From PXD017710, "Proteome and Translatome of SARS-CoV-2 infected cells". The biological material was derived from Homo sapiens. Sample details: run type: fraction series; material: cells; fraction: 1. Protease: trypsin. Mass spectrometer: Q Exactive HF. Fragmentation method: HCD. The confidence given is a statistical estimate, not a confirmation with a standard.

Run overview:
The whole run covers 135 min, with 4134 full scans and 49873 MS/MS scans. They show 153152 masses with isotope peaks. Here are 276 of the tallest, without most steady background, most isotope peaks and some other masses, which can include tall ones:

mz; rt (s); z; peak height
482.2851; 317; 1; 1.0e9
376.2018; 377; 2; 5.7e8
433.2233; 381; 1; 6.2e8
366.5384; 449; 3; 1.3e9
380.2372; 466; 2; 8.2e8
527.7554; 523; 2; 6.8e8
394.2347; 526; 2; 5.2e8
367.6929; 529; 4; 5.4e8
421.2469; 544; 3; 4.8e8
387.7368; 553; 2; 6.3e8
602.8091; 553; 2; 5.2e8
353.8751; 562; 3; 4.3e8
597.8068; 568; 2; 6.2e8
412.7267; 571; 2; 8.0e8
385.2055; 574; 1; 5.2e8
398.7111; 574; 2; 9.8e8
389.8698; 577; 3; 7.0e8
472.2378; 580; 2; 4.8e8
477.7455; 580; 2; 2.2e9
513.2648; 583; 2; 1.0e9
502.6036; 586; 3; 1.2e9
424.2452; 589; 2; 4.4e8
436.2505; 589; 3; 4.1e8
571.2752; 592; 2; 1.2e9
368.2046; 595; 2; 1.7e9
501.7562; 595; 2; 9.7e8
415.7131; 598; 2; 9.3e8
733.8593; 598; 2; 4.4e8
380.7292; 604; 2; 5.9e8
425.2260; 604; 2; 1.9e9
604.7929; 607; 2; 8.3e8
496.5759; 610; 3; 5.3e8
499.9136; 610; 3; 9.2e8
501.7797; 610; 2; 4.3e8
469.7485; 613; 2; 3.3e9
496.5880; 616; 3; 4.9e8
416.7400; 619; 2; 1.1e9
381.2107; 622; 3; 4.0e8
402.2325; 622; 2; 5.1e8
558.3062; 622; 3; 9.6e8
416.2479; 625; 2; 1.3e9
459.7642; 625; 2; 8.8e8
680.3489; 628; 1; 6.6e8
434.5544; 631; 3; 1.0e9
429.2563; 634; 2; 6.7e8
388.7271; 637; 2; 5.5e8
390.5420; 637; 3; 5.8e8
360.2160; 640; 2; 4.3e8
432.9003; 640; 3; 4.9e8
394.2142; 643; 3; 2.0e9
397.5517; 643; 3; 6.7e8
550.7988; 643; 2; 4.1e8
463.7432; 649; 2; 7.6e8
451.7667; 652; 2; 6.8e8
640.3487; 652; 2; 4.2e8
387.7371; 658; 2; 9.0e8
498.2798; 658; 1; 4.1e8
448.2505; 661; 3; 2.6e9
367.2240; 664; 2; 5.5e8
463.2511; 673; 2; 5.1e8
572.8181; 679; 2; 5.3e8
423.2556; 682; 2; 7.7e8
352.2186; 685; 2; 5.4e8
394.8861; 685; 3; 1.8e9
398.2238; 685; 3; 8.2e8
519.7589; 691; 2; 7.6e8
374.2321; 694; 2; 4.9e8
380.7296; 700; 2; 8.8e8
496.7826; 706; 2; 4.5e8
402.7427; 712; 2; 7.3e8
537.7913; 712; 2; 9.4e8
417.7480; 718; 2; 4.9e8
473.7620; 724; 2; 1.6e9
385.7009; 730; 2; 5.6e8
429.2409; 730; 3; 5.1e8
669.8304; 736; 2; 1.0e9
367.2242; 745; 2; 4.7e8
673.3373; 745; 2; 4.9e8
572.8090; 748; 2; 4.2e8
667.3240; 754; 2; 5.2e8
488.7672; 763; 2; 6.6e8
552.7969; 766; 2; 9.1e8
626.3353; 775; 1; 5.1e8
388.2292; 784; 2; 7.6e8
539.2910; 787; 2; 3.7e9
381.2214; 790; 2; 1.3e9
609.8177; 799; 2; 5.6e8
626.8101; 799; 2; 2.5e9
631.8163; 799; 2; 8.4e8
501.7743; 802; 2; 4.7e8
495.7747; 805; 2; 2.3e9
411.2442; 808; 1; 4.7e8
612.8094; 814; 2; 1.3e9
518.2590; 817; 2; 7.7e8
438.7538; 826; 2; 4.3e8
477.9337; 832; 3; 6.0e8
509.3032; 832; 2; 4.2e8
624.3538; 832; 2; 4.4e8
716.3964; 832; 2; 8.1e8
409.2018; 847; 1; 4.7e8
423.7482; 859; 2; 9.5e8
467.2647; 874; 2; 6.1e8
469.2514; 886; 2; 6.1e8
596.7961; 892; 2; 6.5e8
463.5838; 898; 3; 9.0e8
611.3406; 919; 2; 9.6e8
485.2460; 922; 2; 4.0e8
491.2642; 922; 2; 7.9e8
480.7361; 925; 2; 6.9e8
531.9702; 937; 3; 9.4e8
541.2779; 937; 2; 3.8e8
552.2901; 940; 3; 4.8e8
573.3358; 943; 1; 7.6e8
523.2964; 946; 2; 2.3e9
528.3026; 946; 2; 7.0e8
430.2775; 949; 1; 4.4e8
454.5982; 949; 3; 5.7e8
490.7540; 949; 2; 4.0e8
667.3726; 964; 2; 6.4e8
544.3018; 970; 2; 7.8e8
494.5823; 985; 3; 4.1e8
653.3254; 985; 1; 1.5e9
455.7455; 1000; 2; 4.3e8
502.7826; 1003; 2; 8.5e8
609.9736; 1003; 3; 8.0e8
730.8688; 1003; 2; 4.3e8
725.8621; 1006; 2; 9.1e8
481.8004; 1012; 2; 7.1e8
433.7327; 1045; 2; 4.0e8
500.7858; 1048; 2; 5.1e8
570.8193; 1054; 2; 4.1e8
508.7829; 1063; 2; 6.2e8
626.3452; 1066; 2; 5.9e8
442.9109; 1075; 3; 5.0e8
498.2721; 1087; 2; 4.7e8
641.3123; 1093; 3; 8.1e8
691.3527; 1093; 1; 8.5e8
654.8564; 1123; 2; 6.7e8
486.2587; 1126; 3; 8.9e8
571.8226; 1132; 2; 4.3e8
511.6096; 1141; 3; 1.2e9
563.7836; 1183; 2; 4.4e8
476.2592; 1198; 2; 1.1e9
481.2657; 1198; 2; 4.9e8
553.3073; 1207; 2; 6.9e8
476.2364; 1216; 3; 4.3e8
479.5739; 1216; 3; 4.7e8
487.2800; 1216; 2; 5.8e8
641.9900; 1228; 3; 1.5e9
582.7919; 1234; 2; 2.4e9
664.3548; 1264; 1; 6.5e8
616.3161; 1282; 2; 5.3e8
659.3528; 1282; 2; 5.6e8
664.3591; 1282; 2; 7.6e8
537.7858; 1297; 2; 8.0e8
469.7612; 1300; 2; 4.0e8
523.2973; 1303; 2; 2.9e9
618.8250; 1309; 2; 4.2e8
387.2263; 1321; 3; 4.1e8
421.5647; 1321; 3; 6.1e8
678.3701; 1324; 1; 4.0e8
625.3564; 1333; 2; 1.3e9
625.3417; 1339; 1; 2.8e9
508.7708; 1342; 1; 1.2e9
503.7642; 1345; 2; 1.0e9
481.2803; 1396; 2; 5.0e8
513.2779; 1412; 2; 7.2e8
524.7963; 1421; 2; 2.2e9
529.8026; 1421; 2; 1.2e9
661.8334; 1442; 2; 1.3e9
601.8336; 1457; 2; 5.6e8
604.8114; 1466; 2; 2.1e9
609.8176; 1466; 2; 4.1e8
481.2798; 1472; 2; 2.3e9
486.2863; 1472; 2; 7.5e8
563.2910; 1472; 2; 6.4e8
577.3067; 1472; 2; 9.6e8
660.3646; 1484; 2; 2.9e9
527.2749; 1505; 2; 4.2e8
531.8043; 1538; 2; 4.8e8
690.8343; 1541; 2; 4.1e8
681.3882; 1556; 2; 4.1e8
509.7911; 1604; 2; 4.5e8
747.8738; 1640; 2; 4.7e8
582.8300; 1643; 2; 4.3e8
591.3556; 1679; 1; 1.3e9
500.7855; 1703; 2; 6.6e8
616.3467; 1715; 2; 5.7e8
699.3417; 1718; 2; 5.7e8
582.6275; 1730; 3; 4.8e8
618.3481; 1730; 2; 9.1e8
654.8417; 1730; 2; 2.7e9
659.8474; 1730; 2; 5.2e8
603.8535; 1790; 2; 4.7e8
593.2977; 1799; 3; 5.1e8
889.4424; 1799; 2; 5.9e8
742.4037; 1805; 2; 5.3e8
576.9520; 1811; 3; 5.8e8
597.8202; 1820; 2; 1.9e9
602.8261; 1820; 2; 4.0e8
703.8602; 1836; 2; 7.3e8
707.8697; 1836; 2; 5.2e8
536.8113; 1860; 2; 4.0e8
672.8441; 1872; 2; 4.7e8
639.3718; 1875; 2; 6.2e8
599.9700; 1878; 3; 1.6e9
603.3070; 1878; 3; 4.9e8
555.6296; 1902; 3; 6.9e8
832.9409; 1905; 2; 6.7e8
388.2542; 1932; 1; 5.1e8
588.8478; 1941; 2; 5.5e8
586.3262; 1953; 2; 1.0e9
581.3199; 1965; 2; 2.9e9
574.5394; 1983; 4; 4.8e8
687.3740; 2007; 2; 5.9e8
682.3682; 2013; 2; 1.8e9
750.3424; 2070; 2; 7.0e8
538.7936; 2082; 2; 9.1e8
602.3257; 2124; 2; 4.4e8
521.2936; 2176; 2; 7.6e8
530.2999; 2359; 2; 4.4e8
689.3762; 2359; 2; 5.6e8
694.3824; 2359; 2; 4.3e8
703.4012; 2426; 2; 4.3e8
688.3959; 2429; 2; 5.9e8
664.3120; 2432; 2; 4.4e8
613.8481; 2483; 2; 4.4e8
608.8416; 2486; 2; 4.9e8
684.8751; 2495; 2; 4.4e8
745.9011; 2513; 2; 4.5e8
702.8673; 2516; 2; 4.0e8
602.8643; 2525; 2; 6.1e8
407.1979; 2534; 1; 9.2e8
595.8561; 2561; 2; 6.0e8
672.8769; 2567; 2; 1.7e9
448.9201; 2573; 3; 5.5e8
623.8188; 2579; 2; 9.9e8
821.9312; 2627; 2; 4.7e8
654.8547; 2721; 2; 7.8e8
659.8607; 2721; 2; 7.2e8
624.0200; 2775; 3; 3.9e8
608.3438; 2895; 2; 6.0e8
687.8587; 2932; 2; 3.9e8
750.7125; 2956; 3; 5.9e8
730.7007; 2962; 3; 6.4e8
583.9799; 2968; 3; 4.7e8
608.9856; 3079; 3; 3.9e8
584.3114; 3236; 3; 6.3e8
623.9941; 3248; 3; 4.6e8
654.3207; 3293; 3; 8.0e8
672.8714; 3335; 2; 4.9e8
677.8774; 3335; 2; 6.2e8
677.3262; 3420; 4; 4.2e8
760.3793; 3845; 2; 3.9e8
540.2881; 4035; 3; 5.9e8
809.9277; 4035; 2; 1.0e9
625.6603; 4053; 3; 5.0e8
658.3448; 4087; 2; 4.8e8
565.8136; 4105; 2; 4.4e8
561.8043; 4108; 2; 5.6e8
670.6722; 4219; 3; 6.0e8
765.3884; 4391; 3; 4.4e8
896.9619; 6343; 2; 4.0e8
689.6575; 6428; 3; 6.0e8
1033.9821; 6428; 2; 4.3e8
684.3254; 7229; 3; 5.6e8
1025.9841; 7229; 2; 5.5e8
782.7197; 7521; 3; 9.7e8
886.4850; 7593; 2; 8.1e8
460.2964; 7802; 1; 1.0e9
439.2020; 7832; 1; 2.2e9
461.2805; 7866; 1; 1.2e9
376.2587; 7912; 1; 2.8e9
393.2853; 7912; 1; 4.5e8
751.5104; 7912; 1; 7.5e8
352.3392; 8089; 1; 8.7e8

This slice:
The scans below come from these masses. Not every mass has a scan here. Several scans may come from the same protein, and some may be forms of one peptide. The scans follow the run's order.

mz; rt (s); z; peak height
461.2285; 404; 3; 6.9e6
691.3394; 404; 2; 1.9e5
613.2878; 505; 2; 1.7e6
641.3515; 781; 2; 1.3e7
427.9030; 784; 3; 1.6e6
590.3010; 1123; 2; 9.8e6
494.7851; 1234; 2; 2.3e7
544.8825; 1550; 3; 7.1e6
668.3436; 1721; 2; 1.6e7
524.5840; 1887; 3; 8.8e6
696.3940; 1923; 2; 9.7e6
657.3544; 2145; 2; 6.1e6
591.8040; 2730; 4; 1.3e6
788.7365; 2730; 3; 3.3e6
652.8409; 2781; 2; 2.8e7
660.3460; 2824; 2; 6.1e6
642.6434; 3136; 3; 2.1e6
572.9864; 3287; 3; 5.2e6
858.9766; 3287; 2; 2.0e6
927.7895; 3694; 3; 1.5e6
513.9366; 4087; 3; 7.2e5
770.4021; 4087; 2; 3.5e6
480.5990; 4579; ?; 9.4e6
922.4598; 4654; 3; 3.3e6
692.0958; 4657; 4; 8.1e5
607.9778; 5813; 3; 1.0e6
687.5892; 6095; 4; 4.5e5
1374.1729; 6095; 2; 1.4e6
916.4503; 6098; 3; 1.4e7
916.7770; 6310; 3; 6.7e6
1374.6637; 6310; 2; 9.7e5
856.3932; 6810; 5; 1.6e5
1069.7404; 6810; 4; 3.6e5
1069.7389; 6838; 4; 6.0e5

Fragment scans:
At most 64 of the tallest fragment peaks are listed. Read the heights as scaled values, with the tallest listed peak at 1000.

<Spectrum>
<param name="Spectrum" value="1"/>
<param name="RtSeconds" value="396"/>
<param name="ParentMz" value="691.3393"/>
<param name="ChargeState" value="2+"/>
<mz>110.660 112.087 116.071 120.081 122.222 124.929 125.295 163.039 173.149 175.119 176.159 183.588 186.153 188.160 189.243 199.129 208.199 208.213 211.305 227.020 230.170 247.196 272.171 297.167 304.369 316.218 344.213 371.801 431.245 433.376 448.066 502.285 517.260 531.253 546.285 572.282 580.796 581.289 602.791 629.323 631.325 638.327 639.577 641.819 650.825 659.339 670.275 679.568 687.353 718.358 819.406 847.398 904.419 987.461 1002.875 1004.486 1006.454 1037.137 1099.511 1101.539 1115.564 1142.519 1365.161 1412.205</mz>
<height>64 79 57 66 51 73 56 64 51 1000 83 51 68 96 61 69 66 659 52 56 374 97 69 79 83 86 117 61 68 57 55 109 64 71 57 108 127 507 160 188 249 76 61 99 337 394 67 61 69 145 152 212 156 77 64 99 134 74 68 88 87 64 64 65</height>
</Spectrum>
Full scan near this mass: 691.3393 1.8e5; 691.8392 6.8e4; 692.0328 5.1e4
Assignments: imm(R-NH3) 112.087, y1 175.119, whole tag 230.170, a1 316.218, b1 344.213, b2 431.245, b3 502.285, b4 631.325, prec-CH4SO^2 659.339, y6-CH4SO 687.353, b5 718.358, a6 819.406, b6 847.398, b7 904.419, b8-CH4SO 987.461
Sequence: (tmt)-NSAESEGM(ox)RR
Conf.: secure
Protein: Xaa-Pro aminopeptidase 1 (XPNPEP1, Q9NQW7)

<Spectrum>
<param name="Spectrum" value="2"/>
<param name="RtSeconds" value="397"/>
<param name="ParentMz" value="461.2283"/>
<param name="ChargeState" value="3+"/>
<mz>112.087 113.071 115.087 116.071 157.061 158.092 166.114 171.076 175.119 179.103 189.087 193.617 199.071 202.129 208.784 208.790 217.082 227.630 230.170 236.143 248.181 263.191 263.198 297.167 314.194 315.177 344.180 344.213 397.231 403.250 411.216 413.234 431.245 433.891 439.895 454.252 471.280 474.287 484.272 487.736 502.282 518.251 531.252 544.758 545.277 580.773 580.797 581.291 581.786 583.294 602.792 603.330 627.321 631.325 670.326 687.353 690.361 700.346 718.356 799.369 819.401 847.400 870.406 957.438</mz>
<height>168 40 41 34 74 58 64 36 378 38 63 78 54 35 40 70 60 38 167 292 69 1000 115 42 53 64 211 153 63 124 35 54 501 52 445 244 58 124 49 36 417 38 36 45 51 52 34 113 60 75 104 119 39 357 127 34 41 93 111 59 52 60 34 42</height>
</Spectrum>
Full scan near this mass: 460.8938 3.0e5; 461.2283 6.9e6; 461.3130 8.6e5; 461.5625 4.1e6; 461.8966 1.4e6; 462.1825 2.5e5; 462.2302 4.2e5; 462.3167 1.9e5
The same neutral mass as scan 1, in a different charge state and at about the same time. Recurring here: scan 1's b1, b2, b3, b4, b5, b6 and y1.
Assignments: imm(R-NH3) 112.087, y1-NH3 158.092, y2^2 166.114, y1 175.119, whole tag 230.170, y2-NH3 314.194, b1 344.213, a2 403.250, b2-H2O 413.234, b2 431.245, prec-CH4SO^3 439.895, y4-CH4SO 471.280, a3 474.287, b3-H2O 484.272, b3 502.282, y4-NH3 518.251, a4 603.330, b4 631.325, y6-CH4SO 687.353, a5 690.361, b5-H2O 700.346, b5 718.356, a6 819.401, b6 847.400
Sequence: (tmt)-NSAESEGM(ox)RR
Conf.: secure
Protein: Xaa-Pro aminopeptidase 1 (XPNPEP1, Q9NQW7)

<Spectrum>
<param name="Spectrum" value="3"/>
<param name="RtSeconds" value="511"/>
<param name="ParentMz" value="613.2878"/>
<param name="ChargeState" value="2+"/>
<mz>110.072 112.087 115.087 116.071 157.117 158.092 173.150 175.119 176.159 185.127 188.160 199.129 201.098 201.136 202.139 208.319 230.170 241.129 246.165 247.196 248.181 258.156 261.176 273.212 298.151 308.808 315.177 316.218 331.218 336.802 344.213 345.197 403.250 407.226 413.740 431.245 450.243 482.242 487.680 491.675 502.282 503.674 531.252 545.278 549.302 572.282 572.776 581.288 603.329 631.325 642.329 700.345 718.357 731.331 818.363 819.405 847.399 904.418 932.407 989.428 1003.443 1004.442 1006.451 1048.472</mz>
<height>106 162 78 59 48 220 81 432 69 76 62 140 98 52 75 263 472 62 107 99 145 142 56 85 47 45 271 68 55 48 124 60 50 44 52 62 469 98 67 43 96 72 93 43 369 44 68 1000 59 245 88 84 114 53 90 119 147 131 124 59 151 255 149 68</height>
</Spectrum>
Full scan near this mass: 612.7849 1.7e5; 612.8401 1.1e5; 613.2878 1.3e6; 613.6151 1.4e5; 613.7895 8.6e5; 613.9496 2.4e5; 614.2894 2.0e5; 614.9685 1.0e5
Relative to scan 2, the neutral mass is about 156.10 Da lighter. Shared peaks include scan 2's b1, b2, b3, b4, b5, b6 and y1.
Assignments: imm(R-NH3) 112.087, y1-NH3 158.092, y1 175.119, whole tag 230.170, y2-CH4SO 258.156, y3-CH4SO 315.177, a1 316.218, b1 344.213, a2 403.250, b2 431.245, b3 502.282, y5-CH4SO 531.252, prec-CH4SO^2 581.288, a4 603.329, b4 631.325, b5-H2O 700.345, b5 718.357, y7-CH4SO 731.331, y8-CH4SO 818.363, a6 819.405, b6 847.399, b7 904.418
Sequence: (tmt)-NSAESEGM(ox)R
Conf.: secure
Protein: Xaa-Pro aminopeptidase 1 (XPNPEP1, Q9NQW7)

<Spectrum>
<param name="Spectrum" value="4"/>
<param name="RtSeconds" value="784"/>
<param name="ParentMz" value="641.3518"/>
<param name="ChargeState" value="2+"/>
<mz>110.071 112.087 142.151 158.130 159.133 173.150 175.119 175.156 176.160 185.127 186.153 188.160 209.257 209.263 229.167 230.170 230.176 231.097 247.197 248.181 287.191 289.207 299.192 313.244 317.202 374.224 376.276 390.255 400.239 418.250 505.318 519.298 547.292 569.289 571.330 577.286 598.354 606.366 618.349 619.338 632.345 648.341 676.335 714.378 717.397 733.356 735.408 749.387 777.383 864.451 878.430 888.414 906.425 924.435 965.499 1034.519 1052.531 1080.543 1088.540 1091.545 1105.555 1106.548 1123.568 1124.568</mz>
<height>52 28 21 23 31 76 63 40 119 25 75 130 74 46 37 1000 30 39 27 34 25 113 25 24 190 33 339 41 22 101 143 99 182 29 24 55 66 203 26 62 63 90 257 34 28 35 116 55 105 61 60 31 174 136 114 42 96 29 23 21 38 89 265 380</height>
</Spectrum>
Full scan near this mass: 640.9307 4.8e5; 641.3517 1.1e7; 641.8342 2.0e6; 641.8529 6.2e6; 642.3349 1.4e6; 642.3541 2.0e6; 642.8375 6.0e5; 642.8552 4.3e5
Assignments: whole tag 230.170, a1 289.207, b1 317.202, y1 376.276, a2 390.255, b2-H2O 400.239, b2 418.250, y2 505.318, a3 519.298, b3 547.292, y3 606.366, prec-H2O^2 632.345, a4 648.341, b4 676.335, y4-H2O 717.397, y4 735.408, a5 749.387, b5 777.383, y5 864.451, a6 878.430, b6-H2O 888.414, b6 906.425, y6 965.499
Sequence: (tmt)-STEETEK(tmt)
Conf.: secure
Protein: Remodeling and spacing factor 1 (RSF1, Q96T23)

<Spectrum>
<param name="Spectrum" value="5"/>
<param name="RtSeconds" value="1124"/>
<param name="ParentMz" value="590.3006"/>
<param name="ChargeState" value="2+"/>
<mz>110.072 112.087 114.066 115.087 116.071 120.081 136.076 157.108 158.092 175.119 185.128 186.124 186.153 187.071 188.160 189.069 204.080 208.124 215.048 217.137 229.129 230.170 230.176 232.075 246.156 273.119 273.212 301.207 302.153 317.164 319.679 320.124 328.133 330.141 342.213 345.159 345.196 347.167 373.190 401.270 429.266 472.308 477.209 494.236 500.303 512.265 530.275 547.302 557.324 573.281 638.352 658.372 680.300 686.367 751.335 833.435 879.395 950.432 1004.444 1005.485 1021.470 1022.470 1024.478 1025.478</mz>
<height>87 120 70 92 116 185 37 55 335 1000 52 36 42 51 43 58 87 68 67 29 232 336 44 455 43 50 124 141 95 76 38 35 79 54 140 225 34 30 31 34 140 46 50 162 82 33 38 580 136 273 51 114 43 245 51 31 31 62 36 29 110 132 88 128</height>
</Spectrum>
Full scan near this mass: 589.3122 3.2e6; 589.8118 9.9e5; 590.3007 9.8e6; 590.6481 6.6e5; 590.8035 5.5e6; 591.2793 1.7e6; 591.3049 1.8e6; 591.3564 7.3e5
Assignments: imm(R-NH3) 112.087, imm(F) 120.081, y1-H2O 157.108, y1-NH3 158.092, y1 175.119, whole tag 230.170, y2-NH3 273.119, a1 273.212, b1 301.207, internal-FGD 320.124, y3-NH3 330.141, y3 347.167, a2 401.270, b2 429.266, a3 472.308, y4-NH3 477.209, y4 494.236, b3 500.303, b4 557.324, a5 658.372, y6 680.300, b5 686.367, y7 751.335, b6 833.435, y8 879.395, b8 1005.485
Sequence: (tmt)-AQAGEFGDR
Conf.: secure
Protein: RNA polymerase II-associated protein 1 (RPAP1, Q9BWH6)

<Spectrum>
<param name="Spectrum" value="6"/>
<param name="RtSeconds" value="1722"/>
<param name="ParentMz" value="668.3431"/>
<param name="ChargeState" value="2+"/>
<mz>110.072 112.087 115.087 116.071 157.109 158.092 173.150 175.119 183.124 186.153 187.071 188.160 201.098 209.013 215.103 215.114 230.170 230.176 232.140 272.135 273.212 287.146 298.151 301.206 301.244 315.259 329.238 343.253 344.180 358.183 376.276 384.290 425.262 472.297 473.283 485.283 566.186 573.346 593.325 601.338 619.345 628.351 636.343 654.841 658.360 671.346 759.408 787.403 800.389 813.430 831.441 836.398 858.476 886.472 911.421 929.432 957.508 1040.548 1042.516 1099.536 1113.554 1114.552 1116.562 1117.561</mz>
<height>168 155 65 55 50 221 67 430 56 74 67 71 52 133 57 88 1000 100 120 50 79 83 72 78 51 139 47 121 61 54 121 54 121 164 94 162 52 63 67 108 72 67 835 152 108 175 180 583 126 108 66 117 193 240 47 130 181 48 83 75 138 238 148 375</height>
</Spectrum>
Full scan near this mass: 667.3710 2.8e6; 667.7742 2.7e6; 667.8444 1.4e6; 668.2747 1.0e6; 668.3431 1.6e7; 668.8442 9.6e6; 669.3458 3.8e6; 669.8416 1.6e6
Assignments: imm(R-NH3) 112.087, y1-H2O 157.109, y1-NH3 158.092, y1 175.119, y2-NH3 215.114, whole tag 230.170, y2 232.140, a1 315.259, b1 343.253, b2 472.297, y5-CH4SO 485.283, a3 573.346, b3 601.338, prec-CH4SO^2 636.343, b4 658.360, y7-CH4SO 671.346, a5 759.408, b5 787.403, y8-CH4SO 800.389, a6 858.476, b6 886.472, y9-CH4SO 929.432, b7 957.508, b8-CH4SO 1040.548
Sequence: (tmt)-LEEGEVAM(ox)GR
Conf.: secure
Protein: Protein RRP5 homolog (PDCD11, Q14690)

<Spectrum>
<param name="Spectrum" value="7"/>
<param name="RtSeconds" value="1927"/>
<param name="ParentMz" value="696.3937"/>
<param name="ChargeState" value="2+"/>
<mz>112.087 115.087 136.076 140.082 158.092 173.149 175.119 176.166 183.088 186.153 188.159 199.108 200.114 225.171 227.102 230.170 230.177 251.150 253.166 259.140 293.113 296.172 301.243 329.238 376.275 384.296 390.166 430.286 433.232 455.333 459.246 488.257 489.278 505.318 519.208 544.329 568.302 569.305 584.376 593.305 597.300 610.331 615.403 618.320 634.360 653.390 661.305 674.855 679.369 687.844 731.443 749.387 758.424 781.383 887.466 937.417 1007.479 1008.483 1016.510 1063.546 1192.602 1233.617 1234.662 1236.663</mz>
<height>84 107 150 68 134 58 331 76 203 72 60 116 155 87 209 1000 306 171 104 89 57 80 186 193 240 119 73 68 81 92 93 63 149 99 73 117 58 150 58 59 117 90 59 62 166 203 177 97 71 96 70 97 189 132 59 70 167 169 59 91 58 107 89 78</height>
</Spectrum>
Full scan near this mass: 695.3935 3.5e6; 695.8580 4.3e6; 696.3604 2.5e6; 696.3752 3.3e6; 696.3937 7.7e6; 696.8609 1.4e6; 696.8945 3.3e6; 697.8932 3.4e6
Assignments: whole tag 230.170, a1 301.243, b1 329.238, y1 376.275, b2 430.286, y2 505.318, b3 544.329, y3 634.360, y4 749.387, b5 758.424, b6 887.466, b7 1016.510, y7 1063.546
Sequence: (tmt)-VTNVDEEK(tmt)
Conf.: secure
Protein: Protein RRP5 homolog (PDCD11, Q14690)

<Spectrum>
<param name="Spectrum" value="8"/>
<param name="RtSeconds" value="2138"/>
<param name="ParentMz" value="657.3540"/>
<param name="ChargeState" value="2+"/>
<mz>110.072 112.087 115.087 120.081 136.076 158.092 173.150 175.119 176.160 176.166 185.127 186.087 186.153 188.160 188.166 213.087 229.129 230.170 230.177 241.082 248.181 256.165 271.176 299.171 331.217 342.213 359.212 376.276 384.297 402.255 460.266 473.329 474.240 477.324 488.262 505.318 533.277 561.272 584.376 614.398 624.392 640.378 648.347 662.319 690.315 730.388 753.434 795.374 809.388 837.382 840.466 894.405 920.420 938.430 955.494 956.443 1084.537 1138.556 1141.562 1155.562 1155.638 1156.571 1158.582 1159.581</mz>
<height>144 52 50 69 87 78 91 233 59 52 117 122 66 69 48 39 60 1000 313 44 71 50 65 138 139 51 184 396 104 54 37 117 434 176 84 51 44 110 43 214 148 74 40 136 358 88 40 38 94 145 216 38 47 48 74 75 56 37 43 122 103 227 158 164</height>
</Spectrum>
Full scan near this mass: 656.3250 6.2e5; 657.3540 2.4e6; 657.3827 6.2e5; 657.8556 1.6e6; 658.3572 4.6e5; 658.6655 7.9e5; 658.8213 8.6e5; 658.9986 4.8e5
Assignments: imm(F) 120.081, whole tag 230.170, a1 331.217, b1 359.212, y1 376.276, b2 474.240, y2 477.324, a3 533.277, b3 561.272, y3 624.392, prec-H2O^2 648.347, a4 662.319, b4 690.315, y4 753.434, a5 809.388, b5 837.382, y5 840.466, b6-H2O 920.420, b6 938.430, y6 955.494
Sequence: (tmt)-EDSEFTK(tmt)
Conf.: secure
Protein: Remodeling and spacing factor 1 (RSF1, Q96T23)

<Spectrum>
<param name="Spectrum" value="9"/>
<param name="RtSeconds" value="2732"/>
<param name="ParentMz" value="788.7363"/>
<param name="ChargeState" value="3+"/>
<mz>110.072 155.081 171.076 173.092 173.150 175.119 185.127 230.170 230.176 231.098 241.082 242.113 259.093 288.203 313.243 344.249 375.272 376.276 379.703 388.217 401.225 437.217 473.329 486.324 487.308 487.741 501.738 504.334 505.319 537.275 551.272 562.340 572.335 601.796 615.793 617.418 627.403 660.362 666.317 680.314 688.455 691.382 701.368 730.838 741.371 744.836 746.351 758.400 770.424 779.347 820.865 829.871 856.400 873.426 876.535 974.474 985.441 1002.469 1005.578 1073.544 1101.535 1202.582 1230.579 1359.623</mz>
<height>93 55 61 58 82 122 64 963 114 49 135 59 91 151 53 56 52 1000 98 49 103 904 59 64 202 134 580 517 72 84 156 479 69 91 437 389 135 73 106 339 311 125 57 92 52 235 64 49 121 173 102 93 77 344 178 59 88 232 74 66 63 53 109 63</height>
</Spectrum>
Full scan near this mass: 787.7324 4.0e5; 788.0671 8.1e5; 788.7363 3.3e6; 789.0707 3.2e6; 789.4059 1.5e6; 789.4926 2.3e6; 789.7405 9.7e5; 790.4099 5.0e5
Assignments: internal-TA-H2O 155.081, internal-TA 173.092, internal-AL 185.127, whole tag 230.170, internal-EE-CO 231.098, internal-EE-H2O 241.082, internal-EE 259.093, y1 376.276, b5^2 379.703, b6^2 437.217, y2-H2O 486.324, y2-NH3 487.308, b7^2 501.738, y2 504.334, b8^2 551.272, b3 572.335, b9^2 615.793, y3 617.418, b10^2 680.314, y4 688.455, b5-NH3 741.371, b11^2 744.836, b5 758.400, b12-H2O^2 779.347, b13-H2O^2 829.871, b6-NH3 856.400, b6 873.426, y6 876.535, a7 974.474, b7-NH3 985.441, b7 1002.469, y7 1005.578, a8 1073.544, b8 1101.535, a9 1202.582, b9 1230.579, b10 1359.623
Sequence: (tmt)-RGEGEDEVEEESTALQK(tmt)
Conf.: secure
Protein: Remodeling and spacing factor 1 (RSF1, Q96T23)

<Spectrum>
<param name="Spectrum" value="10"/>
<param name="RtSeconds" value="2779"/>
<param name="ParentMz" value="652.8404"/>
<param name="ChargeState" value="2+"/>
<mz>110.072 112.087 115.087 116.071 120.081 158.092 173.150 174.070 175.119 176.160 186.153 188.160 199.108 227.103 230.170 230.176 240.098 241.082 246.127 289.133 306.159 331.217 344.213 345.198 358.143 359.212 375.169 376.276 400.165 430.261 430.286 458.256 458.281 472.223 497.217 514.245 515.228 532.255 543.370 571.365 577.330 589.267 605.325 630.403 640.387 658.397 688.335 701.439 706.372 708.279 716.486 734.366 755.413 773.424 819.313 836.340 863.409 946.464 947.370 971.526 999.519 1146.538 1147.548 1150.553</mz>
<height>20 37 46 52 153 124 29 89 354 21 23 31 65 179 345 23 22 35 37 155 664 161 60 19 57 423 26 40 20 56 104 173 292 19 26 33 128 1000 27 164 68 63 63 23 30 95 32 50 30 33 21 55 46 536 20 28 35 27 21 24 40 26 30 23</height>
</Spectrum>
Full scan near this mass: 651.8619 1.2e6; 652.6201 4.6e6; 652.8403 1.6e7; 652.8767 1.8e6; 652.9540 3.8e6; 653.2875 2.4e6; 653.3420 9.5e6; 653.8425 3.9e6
Assignments: imm(R-NH3) 112.087, y1-NH3 158.092, y1 175.119, internal-PE-CO 199.108, internal-PE 227.103, whole tag 230.170, y2-NH3 289.133, y2 306.159, a1 331.217, internal-PEM 358.143, b1 359.212, a2 430.286, b2 458.281, y4-H2O 514.245, y4-NH3 515.228, y4 532.255, a3 543.370, b3 571.365, a4 630.403, b4-H2O 640.387, b4 658.397, b5-H2O 755.413, b5 773.424, y8 946.464, a7 971.526, b7 999.519
Sequence: (tmt)-EVLSDPEMR
Conf.: secure
Protein: DnaJ homolog subfamily C member 3 (DNAJC3, Q13217)

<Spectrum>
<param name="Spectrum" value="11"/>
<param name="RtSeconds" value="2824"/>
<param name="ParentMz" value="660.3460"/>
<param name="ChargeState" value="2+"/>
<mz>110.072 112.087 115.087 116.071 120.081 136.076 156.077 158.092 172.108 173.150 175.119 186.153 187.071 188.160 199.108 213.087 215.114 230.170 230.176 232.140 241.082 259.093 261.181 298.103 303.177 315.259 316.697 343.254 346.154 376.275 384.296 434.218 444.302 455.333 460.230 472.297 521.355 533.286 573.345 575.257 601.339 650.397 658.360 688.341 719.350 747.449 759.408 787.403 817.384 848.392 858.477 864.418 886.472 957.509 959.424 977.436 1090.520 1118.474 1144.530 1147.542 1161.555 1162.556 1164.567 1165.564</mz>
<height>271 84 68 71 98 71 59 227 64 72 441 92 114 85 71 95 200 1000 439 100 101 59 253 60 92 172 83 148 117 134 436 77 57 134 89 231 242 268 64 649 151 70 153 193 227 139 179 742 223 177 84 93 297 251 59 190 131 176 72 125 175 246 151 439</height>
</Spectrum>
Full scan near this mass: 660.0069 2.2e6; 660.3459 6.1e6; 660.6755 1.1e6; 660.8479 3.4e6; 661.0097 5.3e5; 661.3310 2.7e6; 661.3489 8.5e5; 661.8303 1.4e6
Compared with scan 6, this peptide measures about 15.99 Da lighter. The peaks in common include scan 6's b2, b3, b4, b5, b6, b7, y1 and y2.
Assignments: imm(R-NH3) 112.087, y1-NH3 158.092, y1 175.119, y2-NH3 215.114, whole tag 230.170, y2 232.140, a1 315.259, b1 343.254, y3-NH3 346.154, y4 434.218, a2 444.302, b2 472.297, y5 533.286, a3 573.345, b3 601.339, b4 658.360, y7 719.350, a5 759.408, b5 787.403, y8 848.392, a6 858.477, b6 886.472, b7 957.509, y9-H2O 959.424, y9 977.436
Sequence: (tmt)-LEEGEVAMGR
Conf.: secure
Protein: Protein RRP5 homolog (PDCD11, Q14690)

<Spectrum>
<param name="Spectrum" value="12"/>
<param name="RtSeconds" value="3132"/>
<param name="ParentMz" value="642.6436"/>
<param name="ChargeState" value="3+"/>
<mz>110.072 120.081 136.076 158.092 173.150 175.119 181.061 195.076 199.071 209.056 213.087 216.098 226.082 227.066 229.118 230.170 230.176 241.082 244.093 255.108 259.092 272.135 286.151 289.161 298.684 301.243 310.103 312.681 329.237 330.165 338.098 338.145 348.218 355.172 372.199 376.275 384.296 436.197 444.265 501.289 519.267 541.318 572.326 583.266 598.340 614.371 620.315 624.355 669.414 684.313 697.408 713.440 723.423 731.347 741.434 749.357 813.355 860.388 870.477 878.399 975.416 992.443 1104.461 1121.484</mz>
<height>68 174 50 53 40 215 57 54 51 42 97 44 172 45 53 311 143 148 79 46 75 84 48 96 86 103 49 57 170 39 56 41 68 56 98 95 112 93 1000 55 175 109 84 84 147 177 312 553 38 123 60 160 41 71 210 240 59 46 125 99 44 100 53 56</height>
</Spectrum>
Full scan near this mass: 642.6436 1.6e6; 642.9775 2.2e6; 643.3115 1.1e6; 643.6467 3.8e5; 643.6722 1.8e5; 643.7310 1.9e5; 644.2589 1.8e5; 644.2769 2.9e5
Assignments: imm(F) 120.081, y1-NH3 158.092, y1 175.119, internal-DP 213.087, internal-EN-CO 216.098, internal-EN-H2O 226.082, internal-VE 229.118, whole tag 230.170, internal-EE-H2O 241.082, internal-EN 244.093, internal-EE 259.092, y2-NH3 272.135, y2 289.161, a1 301.243, b1 329.237, internal-TVE 330.165, y3-CH4SO 372.199, y3 436.197, b2 444.265, y4-CH4SO 519.267, b3 541.318, y4 583.266, y5-CH4SO 620.315, b4-H2O 624.355, y5 684.313, a5 713.440, b5-H2O 723.423, b5 741.434, y6-CH4SO 749.357, y6 813.355, b6 870.477, y7-CH4SO 878.399, y8-CH4SO 992.443, y9-CH4SO 1121.484
Sequence: (tmt)-VDPTVENEETFM(ox)NR
Conf.: secure
Protein: Mortality factor 4-like protein 1 (MORF4L1, Q9UBU8)

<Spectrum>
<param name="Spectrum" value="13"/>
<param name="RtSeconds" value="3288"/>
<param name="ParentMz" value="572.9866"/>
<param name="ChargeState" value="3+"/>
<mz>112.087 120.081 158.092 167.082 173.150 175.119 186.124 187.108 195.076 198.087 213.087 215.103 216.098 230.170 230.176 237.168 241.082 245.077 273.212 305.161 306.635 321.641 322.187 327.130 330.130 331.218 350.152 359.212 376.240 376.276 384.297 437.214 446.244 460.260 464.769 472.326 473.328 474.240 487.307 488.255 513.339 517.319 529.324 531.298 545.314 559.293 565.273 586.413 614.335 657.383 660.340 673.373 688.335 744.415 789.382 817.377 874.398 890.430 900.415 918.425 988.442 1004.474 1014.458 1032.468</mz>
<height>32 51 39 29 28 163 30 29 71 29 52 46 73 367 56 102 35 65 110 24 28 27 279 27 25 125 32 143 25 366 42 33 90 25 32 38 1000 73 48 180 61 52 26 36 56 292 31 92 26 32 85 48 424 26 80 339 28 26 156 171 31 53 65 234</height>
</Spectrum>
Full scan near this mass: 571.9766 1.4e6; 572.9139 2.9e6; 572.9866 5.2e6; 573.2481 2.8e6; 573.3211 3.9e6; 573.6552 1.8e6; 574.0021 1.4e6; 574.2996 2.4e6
Assignments: internal-TN-H2O 198.087, internal-TN 216.098, whole tag 230.170, y2^2 237.168, internal-EAE 330.130, a1 331.218, b1 359.212, y1 376.276, a2 460.260, y2 473.328, b2 488.255, a3 531.298, b3 559.293, y3 586.413, a4 660.340, b4 688.335, a5 789.382, b5 817.377, a6 890.430, b6-H2O 900.415, b6 918.425, a7 1004.474, b7-H2O 1014.458, b7 1032.468
Sequence: (tmt)-EEAEETNVLPK(tmt)
Conf.: secure
Protein: Protein RRP5 homolog (PDCD11, Q14690)

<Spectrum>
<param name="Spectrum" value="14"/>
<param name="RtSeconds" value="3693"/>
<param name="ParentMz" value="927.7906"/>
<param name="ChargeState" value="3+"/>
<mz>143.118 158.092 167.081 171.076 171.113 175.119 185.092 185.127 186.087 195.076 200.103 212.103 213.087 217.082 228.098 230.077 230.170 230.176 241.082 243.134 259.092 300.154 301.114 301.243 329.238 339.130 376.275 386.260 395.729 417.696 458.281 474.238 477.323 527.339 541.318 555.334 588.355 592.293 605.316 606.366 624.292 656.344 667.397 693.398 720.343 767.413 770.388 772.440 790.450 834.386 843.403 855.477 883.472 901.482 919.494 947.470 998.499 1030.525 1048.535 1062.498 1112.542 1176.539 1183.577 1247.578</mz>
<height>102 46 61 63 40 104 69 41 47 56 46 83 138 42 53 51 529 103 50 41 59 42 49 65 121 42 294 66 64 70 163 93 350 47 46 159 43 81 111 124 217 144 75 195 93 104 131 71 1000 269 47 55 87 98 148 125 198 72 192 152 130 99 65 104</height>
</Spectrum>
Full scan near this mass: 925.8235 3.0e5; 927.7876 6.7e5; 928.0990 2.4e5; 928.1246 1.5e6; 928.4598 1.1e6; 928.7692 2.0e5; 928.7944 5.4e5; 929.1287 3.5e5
Assignments: internal-GI-CO 143.118, internal-NA-CO 158.092, internal-PS-H2O 167.081, internal-GI 171.113, internal-PS 185.092, internal-NA 186.087, internal-AQ 200.103, internal-SE 217.082, internal-DN 230.077, whole tag 230.170, internal-EE-H2O 241.082, internal-IE 243.134, internal-EE 259.092, internal-GIE 300.154, internal-DNA 301.114, a1 301.243, b1 329.238, y1 376.275, y5^2 395.729, b2 458.281, y2 477.323, b3-CH4SO 541.318, y3-H2O 588.355, b3 605.316, y3 606.366, b4-CH4SO 656.344, y4 693.398, b4 720.343, b5-CH4SO 770.388, y5-H2O 772.440, y5 790.450, b5 834.386, b6-CH4SO 883.472, y6-H2O 901.482, y6 919.494, b6 947.470, b7-CH4SO 998.499, y7-H2O 1030.525, y7 1048.535, b7 1062.498, b8-CH4SO 1112.542, b8 1176.539, b9-CH4SO 1183.577, b9 1247.578
Sequence: (tmt)-VEM(ox)DNLDNAQTSGIEEPSETK(tmt)
Conf.: secure
Protein: Remodeling and spacing factor 1 (RSF1, Q96T23)

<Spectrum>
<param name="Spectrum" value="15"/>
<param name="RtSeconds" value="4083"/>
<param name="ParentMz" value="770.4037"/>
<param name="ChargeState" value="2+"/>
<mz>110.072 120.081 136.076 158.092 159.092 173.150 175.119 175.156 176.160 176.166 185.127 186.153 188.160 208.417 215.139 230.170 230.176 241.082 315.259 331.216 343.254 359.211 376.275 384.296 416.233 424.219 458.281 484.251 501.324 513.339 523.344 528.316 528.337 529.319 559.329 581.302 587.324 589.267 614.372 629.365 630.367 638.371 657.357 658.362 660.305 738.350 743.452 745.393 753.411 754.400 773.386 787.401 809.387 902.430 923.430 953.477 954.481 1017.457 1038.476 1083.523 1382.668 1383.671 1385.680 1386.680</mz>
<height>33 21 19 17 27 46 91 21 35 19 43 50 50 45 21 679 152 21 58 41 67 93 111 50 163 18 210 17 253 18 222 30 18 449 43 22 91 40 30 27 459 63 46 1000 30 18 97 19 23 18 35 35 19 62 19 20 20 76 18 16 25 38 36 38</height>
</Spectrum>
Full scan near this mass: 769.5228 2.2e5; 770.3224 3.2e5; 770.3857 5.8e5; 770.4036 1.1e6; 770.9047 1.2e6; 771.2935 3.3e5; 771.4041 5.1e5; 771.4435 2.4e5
Assignments: imm(F) 120.081, whole tag 230.170, a1 315.259, b1 343.254, y1 376.275, b2 458.281, y2 523.344, a3 559.329, b3 587.324, a4 630.367, y3 638.371, b4 658.362, b5 787.401, b6 902.430, y6 953.477, y6 iso1 954.481, b7 1017.457
Sequence: (tmt)-LDEAEDDFK(tmt)
Conf.: secure
Protein: DnaJ homolog subfamily C member 3 (DNAJC3, Q13217)
Likely co-fragmented peptide: (tmt)-EDDALWPPPDR/2 at m/z 770.39, with y1 175.119, y4 484.251, y5 581.302, b3 589.267, b4 660.305, b5 773.386

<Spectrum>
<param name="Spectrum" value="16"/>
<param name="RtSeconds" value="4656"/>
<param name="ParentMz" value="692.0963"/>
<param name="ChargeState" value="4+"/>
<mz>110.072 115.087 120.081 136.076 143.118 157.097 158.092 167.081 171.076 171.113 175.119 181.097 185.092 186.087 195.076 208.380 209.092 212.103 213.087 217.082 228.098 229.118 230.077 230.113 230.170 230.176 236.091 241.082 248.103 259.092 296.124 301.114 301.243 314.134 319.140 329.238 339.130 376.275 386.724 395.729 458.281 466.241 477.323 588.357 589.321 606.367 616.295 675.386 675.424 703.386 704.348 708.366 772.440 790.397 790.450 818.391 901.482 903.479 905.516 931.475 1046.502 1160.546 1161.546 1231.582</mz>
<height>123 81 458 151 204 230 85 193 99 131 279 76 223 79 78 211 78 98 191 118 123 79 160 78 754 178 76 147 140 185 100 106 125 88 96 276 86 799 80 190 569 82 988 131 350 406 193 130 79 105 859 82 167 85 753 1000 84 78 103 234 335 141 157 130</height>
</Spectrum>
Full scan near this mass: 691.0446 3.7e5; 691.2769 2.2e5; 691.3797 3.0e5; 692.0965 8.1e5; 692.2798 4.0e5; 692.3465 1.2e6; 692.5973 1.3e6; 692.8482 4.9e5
Relative to scan 14, this peptide measures about 15.99 Da lighter. Shared peaks include scan 14's b1, b2, y1, y2, y3, y5 and y5^2. Moved by the same mass: that scan's b3 to 589.321, b4 to 704.348, b5 to 818.391, b6 to 931.475, b7 to 1046.502.
Assignments: internal-GI-CO 143.118, internal-PS-CO 157.097, internal-NA-CO 158.092, internal-PS-H2O 167.081, internal-GI 171.113, internal-PS 185.092, internal-NA 186.087, internal-QT-H2O 212.103, internal-SE 217.082, internal-LD 229.118, internal-DN 230.077, internal-QT 230.113, whole tag 230.170, internal-EE-H2O 241.082, internal-EE 259.092, internal-EPS-H2O 296.124, internal-DNA 301.114, a1 301.243, internal-EPS 314.134, b1 329.238, y1 376.275, y5-H2O^2 386.724, y5^2 395.729, b2 458.281, y2 477.323, y3-H2O 588.357, b3 589.321, y3 606.367, y4-H2O 675.386, b4 704.348, y5-H2O 772.440, a5 790.397, y5 790.450, b5 818.391, y6-H2O 901.482, a6 903.479, b6 931.475, b7 1046.502, b8 1160.546, b8 iso1 1161.546, b9 1231.582
Sequence: (tmt)-VEMDNLDNAQTSGIEEPSETK(tmt)
Conf.: secure
Protein: Remodeling and spacing factor 1 (RSF1, Q96T23)

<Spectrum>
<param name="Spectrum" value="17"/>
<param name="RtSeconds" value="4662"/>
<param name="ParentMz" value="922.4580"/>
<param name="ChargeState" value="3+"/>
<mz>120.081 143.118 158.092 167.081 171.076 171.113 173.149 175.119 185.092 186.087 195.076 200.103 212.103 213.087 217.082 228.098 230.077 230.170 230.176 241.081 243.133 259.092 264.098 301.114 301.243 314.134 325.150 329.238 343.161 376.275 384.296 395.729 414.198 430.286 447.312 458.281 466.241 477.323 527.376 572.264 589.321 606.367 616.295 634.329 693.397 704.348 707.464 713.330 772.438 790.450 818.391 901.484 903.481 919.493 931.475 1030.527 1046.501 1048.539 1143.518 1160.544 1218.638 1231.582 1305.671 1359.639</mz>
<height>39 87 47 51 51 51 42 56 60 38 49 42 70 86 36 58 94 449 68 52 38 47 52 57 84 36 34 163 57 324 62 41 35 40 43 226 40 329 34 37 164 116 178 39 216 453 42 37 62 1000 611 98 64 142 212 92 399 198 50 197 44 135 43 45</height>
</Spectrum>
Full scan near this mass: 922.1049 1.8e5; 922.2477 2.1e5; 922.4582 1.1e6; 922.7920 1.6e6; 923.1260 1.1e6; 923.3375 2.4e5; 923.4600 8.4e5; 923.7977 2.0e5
Same neutral mass as scan 16, at another charge and at about the same time. Recurring here: that scan's b7, b8, b9, y1, y2, y3, y5 and y5^2.
Assignments: internal-GI-CO 143.118, internal-NA-CO 158.092, internal-PS-H2O 167.081, internal-GI 171.113, internal-PS 185.092, internal-NA 186.087, internal-AQ 200.103, internal-SE 217.082, internal-DN 230.077, whole tag 230.170, internal-EE-H2O 241.081, internal-IE 243.133, internal-EE 259.092, internal-DNA 301.114, a1 301.243, internal-EPS 314.134, b1 329.238, internal-DNL 343.161, y1 376.275, y5^2 395.729, internal-LDNA 414.198, a2 430.286, b2 458.281, y2 477.323, b3 589.321, y3 606.367, y4 693.397, b4 704.348, y5-H2O 772.438, y5 790.450, b5 818.391, y6-H2O 901.484, a6 903.481, y6 919.493, b6 931.475, y7-H2O 1030.527, b7 1046.501, y7 1048.539, b8-NH3 1143.518, b8 1160.544, y9 1218.638, b9 1231.582, y10 1305.671, b10 1359.639
Sequence: (tmt)-VEMDNLDNAQTSGIEEPSETK(tmt)
Conf.: secure
Protein: Remodeling and spacing factor 1 (RSF1, Q96T23)

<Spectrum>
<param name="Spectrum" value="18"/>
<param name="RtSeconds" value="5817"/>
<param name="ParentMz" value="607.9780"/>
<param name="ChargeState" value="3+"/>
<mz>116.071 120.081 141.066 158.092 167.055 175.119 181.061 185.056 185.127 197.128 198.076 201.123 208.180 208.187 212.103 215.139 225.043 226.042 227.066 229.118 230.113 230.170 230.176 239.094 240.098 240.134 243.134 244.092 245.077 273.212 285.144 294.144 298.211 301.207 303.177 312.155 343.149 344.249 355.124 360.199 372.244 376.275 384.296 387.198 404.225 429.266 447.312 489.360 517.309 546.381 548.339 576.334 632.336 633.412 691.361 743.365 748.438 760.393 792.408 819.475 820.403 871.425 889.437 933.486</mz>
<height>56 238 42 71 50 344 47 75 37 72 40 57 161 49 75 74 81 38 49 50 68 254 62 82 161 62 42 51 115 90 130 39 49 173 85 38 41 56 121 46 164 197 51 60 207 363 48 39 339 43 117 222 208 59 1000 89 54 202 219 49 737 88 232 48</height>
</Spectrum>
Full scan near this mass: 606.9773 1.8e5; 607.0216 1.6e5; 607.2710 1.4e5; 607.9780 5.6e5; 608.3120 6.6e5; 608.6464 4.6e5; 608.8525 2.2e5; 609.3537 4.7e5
Assignments: imm(F) 120.081, y1-NH3 158.092, y1 175.119, internal-LT-H2O 197.128, internal-DL-CO 201.123, internal-TQ-H2O 212.103, internal-LT 215.139, internal-DE-H2O 227.066, internal-DL 229.118, internal-TQ 230.113, whole tag 230.170, internal-EI 243.134, internal-QD 244.092, internal-DE 245.077, a1 273.212, b1 301.207, y2 303.177, a2 344.249, b2 372.244, y3-NH3 387.198, y3 404.225, b3 429.266, y4 517.309, a4 548.339, b4 576.334, y5 632.336, b5 691.361, y6-NH3 743.365, y6 760.393, a6 792.408, b6 820.403, y7-H2O 871.425, y7 889.437, b7 933.486
Sequence: (tmt)-AAGFDEIEQDLTQR
Conf.: secure
Protein: Antiviral innate immune response receptor RIG-I (RIGI, O95786)

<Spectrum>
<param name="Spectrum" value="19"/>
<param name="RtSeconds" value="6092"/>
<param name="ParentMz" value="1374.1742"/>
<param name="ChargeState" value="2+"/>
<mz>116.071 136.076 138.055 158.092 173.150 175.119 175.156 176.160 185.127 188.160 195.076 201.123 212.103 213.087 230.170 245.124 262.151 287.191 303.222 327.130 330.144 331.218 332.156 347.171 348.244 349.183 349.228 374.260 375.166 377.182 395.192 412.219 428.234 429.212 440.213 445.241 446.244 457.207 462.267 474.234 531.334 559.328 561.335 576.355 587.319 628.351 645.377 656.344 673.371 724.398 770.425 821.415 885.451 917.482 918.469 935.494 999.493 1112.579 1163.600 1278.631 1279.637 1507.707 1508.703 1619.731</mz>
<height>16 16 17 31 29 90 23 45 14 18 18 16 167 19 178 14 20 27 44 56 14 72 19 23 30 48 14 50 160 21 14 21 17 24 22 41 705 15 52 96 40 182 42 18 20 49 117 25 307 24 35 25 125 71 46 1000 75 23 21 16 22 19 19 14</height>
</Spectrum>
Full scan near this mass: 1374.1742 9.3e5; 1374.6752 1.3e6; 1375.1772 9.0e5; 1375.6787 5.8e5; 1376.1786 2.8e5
Assignments: imm(Y) 136.076, y1-NH3 158.092, y1 175.119, internal-LS 201.123, internal-NP 212.103, internal-PD 213.087, whole tag 230.170, y2-NH3 245.124, y2 262.151, a1 303.222, internal-NPD 327.130, b1 331.218, y3-NH3 332.156, y3 349.183, internal-PNY 375.166, internal-NYV 377.182, b2-H2O 428.234, internal-DLNP 440.213, y4-NH3 445.241, b2 446.244, y4 462.267, internal-PNYV 474.234, a3 531.334, b3 559.328, y5 561.335, internal-PNYVL 587.319, a4 645.377, b4-NH3 656.344, b4 673.371, y6 724.398, b5 770.425, y7-NH3 821.415, b6 885.451, y8-H2O 917.482, y8-NH3 918.469, y8 935.494, b7 999.493, b8 1112.579, y10 1163.600, y11 1278.631, b10-H2O 1279.637, y14 1507.707, y14 iso1 1508.703
Sequence: (tmt)-TDLNPDNLQGGDDLDPNYVLSSR
Conf.: secure
Protein: Creatine kinase B-type (CKB, P12277)

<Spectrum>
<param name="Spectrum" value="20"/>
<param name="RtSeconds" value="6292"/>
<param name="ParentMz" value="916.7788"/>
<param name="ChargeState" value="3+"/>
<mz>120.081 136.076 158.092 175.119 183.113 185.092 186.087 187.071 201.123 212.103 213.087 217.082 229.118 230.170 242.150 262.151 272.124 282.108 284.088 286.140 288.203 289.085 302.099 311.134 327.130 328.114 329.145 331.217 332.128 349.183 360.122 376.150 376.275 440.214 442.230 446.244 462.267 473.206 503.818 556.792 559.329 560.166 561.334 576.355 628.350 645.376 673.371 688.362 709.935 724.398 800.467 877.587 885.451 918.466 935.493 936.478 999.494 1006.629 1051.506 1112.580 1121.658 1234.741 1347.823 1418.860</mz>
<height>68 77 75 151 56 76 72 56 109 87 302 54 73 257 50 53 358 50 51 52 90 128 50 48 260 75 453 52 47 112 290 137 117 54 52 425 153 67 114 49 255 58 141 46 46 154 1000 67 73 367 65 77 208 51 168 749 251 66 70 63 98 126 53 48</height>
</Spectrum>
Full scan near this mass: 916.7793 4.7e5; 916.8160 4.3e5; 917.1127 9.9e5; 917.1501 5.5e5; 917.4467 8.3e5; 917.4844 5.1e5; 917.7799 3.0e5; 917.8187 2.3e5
Relative to scan 19, the neutral mass is about 0.98 Da heavier. Recurring here: that scan's b7, b8, y1, y2, y3, y4, y5 and y6. Shifted by that mass: scan 19's y8 to 936.478.
Assignments: imm(Y) 136.076, y1-NH3 158.092, y1 175.119, internal-LS-H2O 183.113, internal-PD-CO 185.092, internal-QG 186.087, internal-LS 201.123, internal-NP 212.103, internal-PD 213.087, internal-DL 229.118, whole tag 230.170, internal-LQ 242.150, y2 262.151, internal-NPD 327.130, internal-DPN(deam) 328.114, b1 331.217, y3 349.183, internal-PN(deam)Y 376.150, internal-DLNP 440.214, b2 446.244, y4 462.267, b3 559.329, y5 561.334, a4 645.376, b4 673.371, y6 724.398, b6 885.451, y8-H2O 918.466, y8 936.478, b7 999.494, y9 1051.506, b8 1112.580
Sequence: (tmt)-TDLNPDNLQGGDDLDPN(deam)YVLSSR
Conf.: secure
Protein: Creatine kinase B-type (CKB, P12277)

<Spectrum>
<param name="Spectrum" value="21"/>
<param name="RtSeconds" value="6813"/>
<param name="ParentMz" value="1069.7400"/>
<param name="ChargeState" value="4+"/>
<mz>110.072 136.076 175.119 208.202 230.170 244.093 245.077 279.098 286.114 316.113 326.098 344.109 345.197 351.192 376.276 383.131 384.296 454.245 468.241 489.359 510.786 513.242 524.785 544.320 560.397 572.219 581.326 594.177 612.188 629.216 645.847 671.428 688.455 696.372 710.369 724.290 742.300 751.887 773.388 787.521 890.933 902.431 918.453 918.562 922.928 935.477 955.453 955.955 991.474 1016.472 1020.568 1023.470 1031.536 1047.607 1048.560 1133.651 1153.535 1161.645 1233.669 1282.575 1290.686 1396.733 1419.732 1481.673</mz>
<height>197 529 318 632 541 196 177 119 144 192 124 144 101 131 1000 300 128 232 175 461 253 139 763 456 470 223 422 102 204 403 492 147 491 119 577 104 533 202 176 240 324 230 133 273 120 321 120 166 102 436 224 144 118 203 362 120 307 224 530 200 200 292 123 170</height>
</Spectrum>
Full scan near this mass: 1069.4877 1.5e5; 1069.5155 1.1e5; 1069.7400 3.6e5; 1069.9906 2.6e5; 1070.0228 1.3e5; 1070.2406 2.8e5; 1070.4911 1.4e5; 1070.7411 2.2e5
Assignments: imm(H) 110.072, imm(Y) 136.076, y1 175.119, whole tag 230.170, internal-QD 244.093, internal-DE 245.077, internal-YD 279.098, internal-DEA 316.113, b1 345.197, b4^2 351.192, b6^2 468.241, b7^2 524.785, y4 544.320, b8^2 581.326, b9^2 645.847, b10^2 710.369, y6 773.388, y7 902.431, b6-NH3 918.453, b13^2 922.928, b6 935.477, y8 1016.472, a7 1020.568, b7-NH3 1031.536, b7 1048.560, a8 1133.651, y9 1153.535, b8 1161.645, y10 1282.575, b9 1290.686, b10 1419.732, y12 1481.673
Sequence: (tmt)-DRAEAYLIEEM(ox)YDEAIQDYETAQEHNENDQQIR selected as M+1
Conf.: secure
Protein: DnaJ homolog subfamily C member 3 (DNAJC3, Q13217)

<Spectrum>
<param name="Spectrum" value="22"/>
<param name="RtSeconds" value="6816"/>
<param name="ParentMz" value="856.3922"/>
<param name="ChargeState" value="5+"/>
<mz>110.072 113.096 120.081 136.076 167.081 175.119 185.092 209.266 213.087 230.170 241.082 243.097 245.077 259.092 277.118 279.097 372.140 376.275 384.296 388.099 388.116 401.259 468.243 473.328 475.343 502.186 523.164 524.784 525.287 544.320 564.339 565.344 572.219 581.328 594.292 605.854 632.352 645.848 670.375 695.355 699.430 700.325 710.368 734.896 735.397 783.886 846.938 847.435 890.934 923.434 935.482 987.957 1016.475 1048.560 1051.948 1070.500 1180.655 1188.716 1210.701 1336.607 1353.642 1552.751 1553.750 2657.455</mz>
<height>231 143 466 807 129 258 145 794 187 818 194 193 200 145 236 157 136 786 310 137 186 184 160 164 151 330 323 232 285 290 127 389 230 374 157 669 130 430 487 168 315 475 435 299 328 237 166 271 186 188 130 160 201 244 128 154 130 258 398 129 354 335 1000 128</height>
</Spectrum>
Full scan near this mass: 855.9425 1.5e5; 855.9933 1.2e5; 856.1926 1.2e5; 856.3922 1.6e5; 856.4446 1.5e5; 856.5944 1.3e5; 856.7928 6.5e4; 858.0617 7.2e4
Assignments: imm(H) 110.072, imm(Y) 136.076, y1 175.119, whole tag 230.170, b6^2 468.243, b7^2 524.784, b7^2 iso1 525.287, y4 544.320, b8^2 581.328, b9^2 645.848, b10^2 710.368, b11^2 783.886, b6 935.482, y8 1016.475, b7 1048.560, b16-H2O^2 1070.500
Sequence: (tmt)-DRAEAYLIEEM(ox)YDEAIQDYETAQEHNENDQQIR selected as M+3
Conf.: favoured
Next best: (tmt)-DRAEAYLIEEM(ox)YDEAIQ(deam)DYETAQEHNENDQQIR selected as M+2 [outside chance]; (tmt)-DRAEAYLIEEM(ox)YDEAIQDYETAQ(deam)EHNENDQQIR selected as M+2 [outside chance]
The extra dalton could be deamidation or an isotope peak.
Protein: DnaJ homolog subfamily C member 3 (DNAJC3, Q13217)

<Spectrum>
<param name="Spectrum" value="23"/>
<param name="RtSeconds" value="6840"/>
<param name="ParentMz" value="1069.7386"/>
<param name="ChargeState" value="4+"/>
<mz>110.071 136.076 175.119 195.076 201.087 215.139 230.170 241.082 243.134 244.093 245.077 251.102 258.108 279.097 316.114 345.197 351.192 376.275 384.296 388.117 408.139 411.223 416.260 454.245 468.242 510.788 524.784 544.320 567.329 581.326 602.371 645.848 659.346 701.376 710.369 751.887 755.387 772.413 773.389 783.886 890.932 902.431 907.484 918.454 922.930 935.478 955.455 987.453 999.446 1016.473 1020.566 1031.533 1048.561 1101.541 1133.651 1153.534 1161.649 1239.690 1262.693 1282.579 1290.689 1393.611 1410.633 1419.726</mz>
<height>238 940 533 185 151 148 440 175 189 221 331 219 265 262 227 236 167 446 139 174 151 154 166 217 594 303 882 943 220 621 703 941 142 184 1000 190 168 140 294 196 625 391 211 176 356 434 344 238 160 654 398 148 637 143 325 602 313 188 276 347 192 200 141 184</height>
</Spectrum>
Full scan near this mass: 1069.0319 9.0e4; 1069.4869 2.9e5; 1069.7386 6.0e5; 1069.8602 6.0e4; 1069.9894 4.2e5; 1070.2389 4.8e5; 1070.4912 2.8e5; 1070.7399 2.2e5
Assignments: imm(H) 110.071, imm(Y) 136.076, y1 175.119, internal-AE 201.087, internal-IE-CO 215.139, whole tag 230.170, internal-IE 243.134, internal-QD 244.093, internal-DE 245.077, internal-YD-CO 251.102, internal-QE 258.108, internal-YD 279.097, internal-DEA 316.114, b1 345.197, b4^2 351.192, internal-YDE 408.139, y3 416.260, b6^2 468.242, b7^2 524.784, y4 544.320, b8^2 581.326, b9^2 645.848, y5 659.346, b4 701.376, b10^2 710.369, b5-NH3 755.387, b5 772.413, y6 773.389, b11^2 783.886, y7 902.431, a6 907.484, b6-NH3 918.454, b13^2 922.930, b6 935.478, b14^2 987.453, y8-NH3 999.446, y8 1016.473, a7 1020.566, b7-NH3 1031.533, b7 1048.561, a8 1133.651, y9 1153.534, b8 1161.649, a9 1262.693, y10 1282.579, b9 1290.689, y11-NH3 1393.611, y11 1410.633, b10 1419.726
Sequence: (tmt)-DRAEAYLIEEM(ox)YDEAIQDYETAQEHNENDQQIR selected as M+1
Conf.: secure
Protein: DnaJ homolog subfamily C member 3 (DNAJC3, Q13217)

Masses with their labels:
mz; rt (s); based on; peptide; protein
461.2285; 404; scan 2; (tmt)-NSAESEGM(ox)RR; XPNPEP1
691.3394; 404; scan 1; (tmt)-NSAESEGM(ox)RR; XPNPEP1
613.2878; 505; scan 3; (tmt)-NSAESEGM(ox)R; XPNPEP1
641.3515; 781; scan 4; (tmt)-STEETEK(tmt); RSF1
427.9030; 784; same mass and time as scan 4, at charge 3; (tmt)-STEETEK(tmt); RSF1
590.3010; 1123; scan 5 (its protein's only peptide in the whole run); (tmt)-AQAGEFGDR; RPAP1 (rests on one peptide)
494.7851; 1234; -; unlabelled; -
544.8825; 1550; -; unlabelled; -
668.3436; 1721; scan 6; (tmt)-LEEGEVAM(ox)GR; PDCD11
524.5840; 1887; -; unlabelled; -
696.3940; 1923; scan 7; (tmt)-VTNVDEEK(tmt); PDCD11
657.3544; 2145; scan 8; (tmt)-EDSEFTK(tmt); RSF1
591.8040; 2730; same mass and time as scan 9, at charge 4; (tmt)-RGEGEDEVEEESTALQK(tmt); RSF1
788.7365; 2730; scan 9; (tmt)-RGEGEDEVEEESTALQK(tmt); RSF1
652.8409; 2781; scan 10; (tmt)-EVLSDPEMR; DNAJC3
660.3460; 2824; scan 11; (tmt)-LEEGEVAMGR; PDCD11
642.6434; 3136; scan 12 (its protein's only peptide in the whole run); (tmt)-VDPTVENEETFM(ox)NR; MORF4L1 (rests on one peptide)
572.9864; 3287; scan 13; (tmt)-EEAEETNVLPK(tmt); PDCD11
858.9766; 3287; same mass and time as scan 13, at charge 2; (tmt)-EEAEETNVLPK(tmt); PDCD11
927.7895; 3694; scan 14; (tmt)-VEM(ox)DNLDNAQTSGIEEPSETK(tmt); RSF1
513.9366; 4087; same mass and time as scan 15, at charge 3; (tmt)-LDEAEDDFK(tmt); DNAJC3
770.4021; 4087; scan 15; (tmt)-LDEAEDDFK(tmt); DNAJC3
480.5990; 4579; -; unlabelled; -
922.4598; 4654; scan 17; (tmt)-VEMDNLDNAQTSGIEEPSETK(tmt); RSF1
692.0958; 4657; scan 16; (tmt)-VEMDNLDNAQTSGIEEPSETK(tmt); RSF1
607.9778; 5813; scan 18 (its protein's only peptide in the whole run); (tmt)-AAGFDEIEQDLTQR; RIGI (rests on one peptide)
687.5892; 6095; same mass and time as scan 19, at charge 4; (tmt)-TDLNPDNLQGGDDLDPNYVLSSR; CKB
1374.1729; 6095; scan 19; (tmt)-TDLNPDNLQGGDDLDPNYVLSSR; CKB
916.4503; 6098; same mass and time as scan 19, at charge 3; (tmt)-TDLNPDNLQGGDDLDPNYVLSSR; CKB
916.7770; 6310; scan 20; (tmt)-TDLNPDNLQGGDDLDPN(deam)YVLSSR; CKB
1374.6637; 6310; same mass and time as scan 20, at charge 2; (tmt)-TDLNPDNLQGGDDLDPN(deam)YVLSSR; CKB
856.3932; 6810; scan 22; (tmt)-DRAEAYLIEEM(ox)YDEAIQDYETAQEHNENDQQIR selected as M+3 (uncertain); DNAJC3
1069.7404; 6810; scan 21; (tmt)-DRAEAYLIEEM(ox)YDEAIQDYETAQEHNENDQQIR selected as M+1; DNAJC3
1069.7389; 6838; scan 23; (tmt)-DRAEAYLIEEM(ox)YDEAIQDYETAQEHNENDQQIR selected as M+1; DNAJC3

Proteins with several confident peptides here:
- Scans 1, 2 and 3: 2 peptides of Xaa-Pro aminopeptidase 1 (XPNPEP1, Q9NQW7). These scans cover residues 323-332 of its 623 residues.
- Scans 4, 8, 9, 14, 16 and 17: 4 peptides of Remodeling and spacing factor 1 (RSF1, Q96T23). These scans cover residues 367-373, 671-698 and 800-816 of its 1441 residues.
- Scans 6, 7, 11 and 13: 3 peptides of Protein RRP5 homolog (PDCD11, Q14690). These scans cover residues 783-790, 1227-1236 and 1509-1519 of its 1871 residues.
- Scans 10, 15, 21, 22 and 23: 3 peptides of DnaJ homolog subfamily C member 3 (DNAJC3, Q13217). These scans cover residues 121-129, 345-377 and 447-455 of its 504 residues.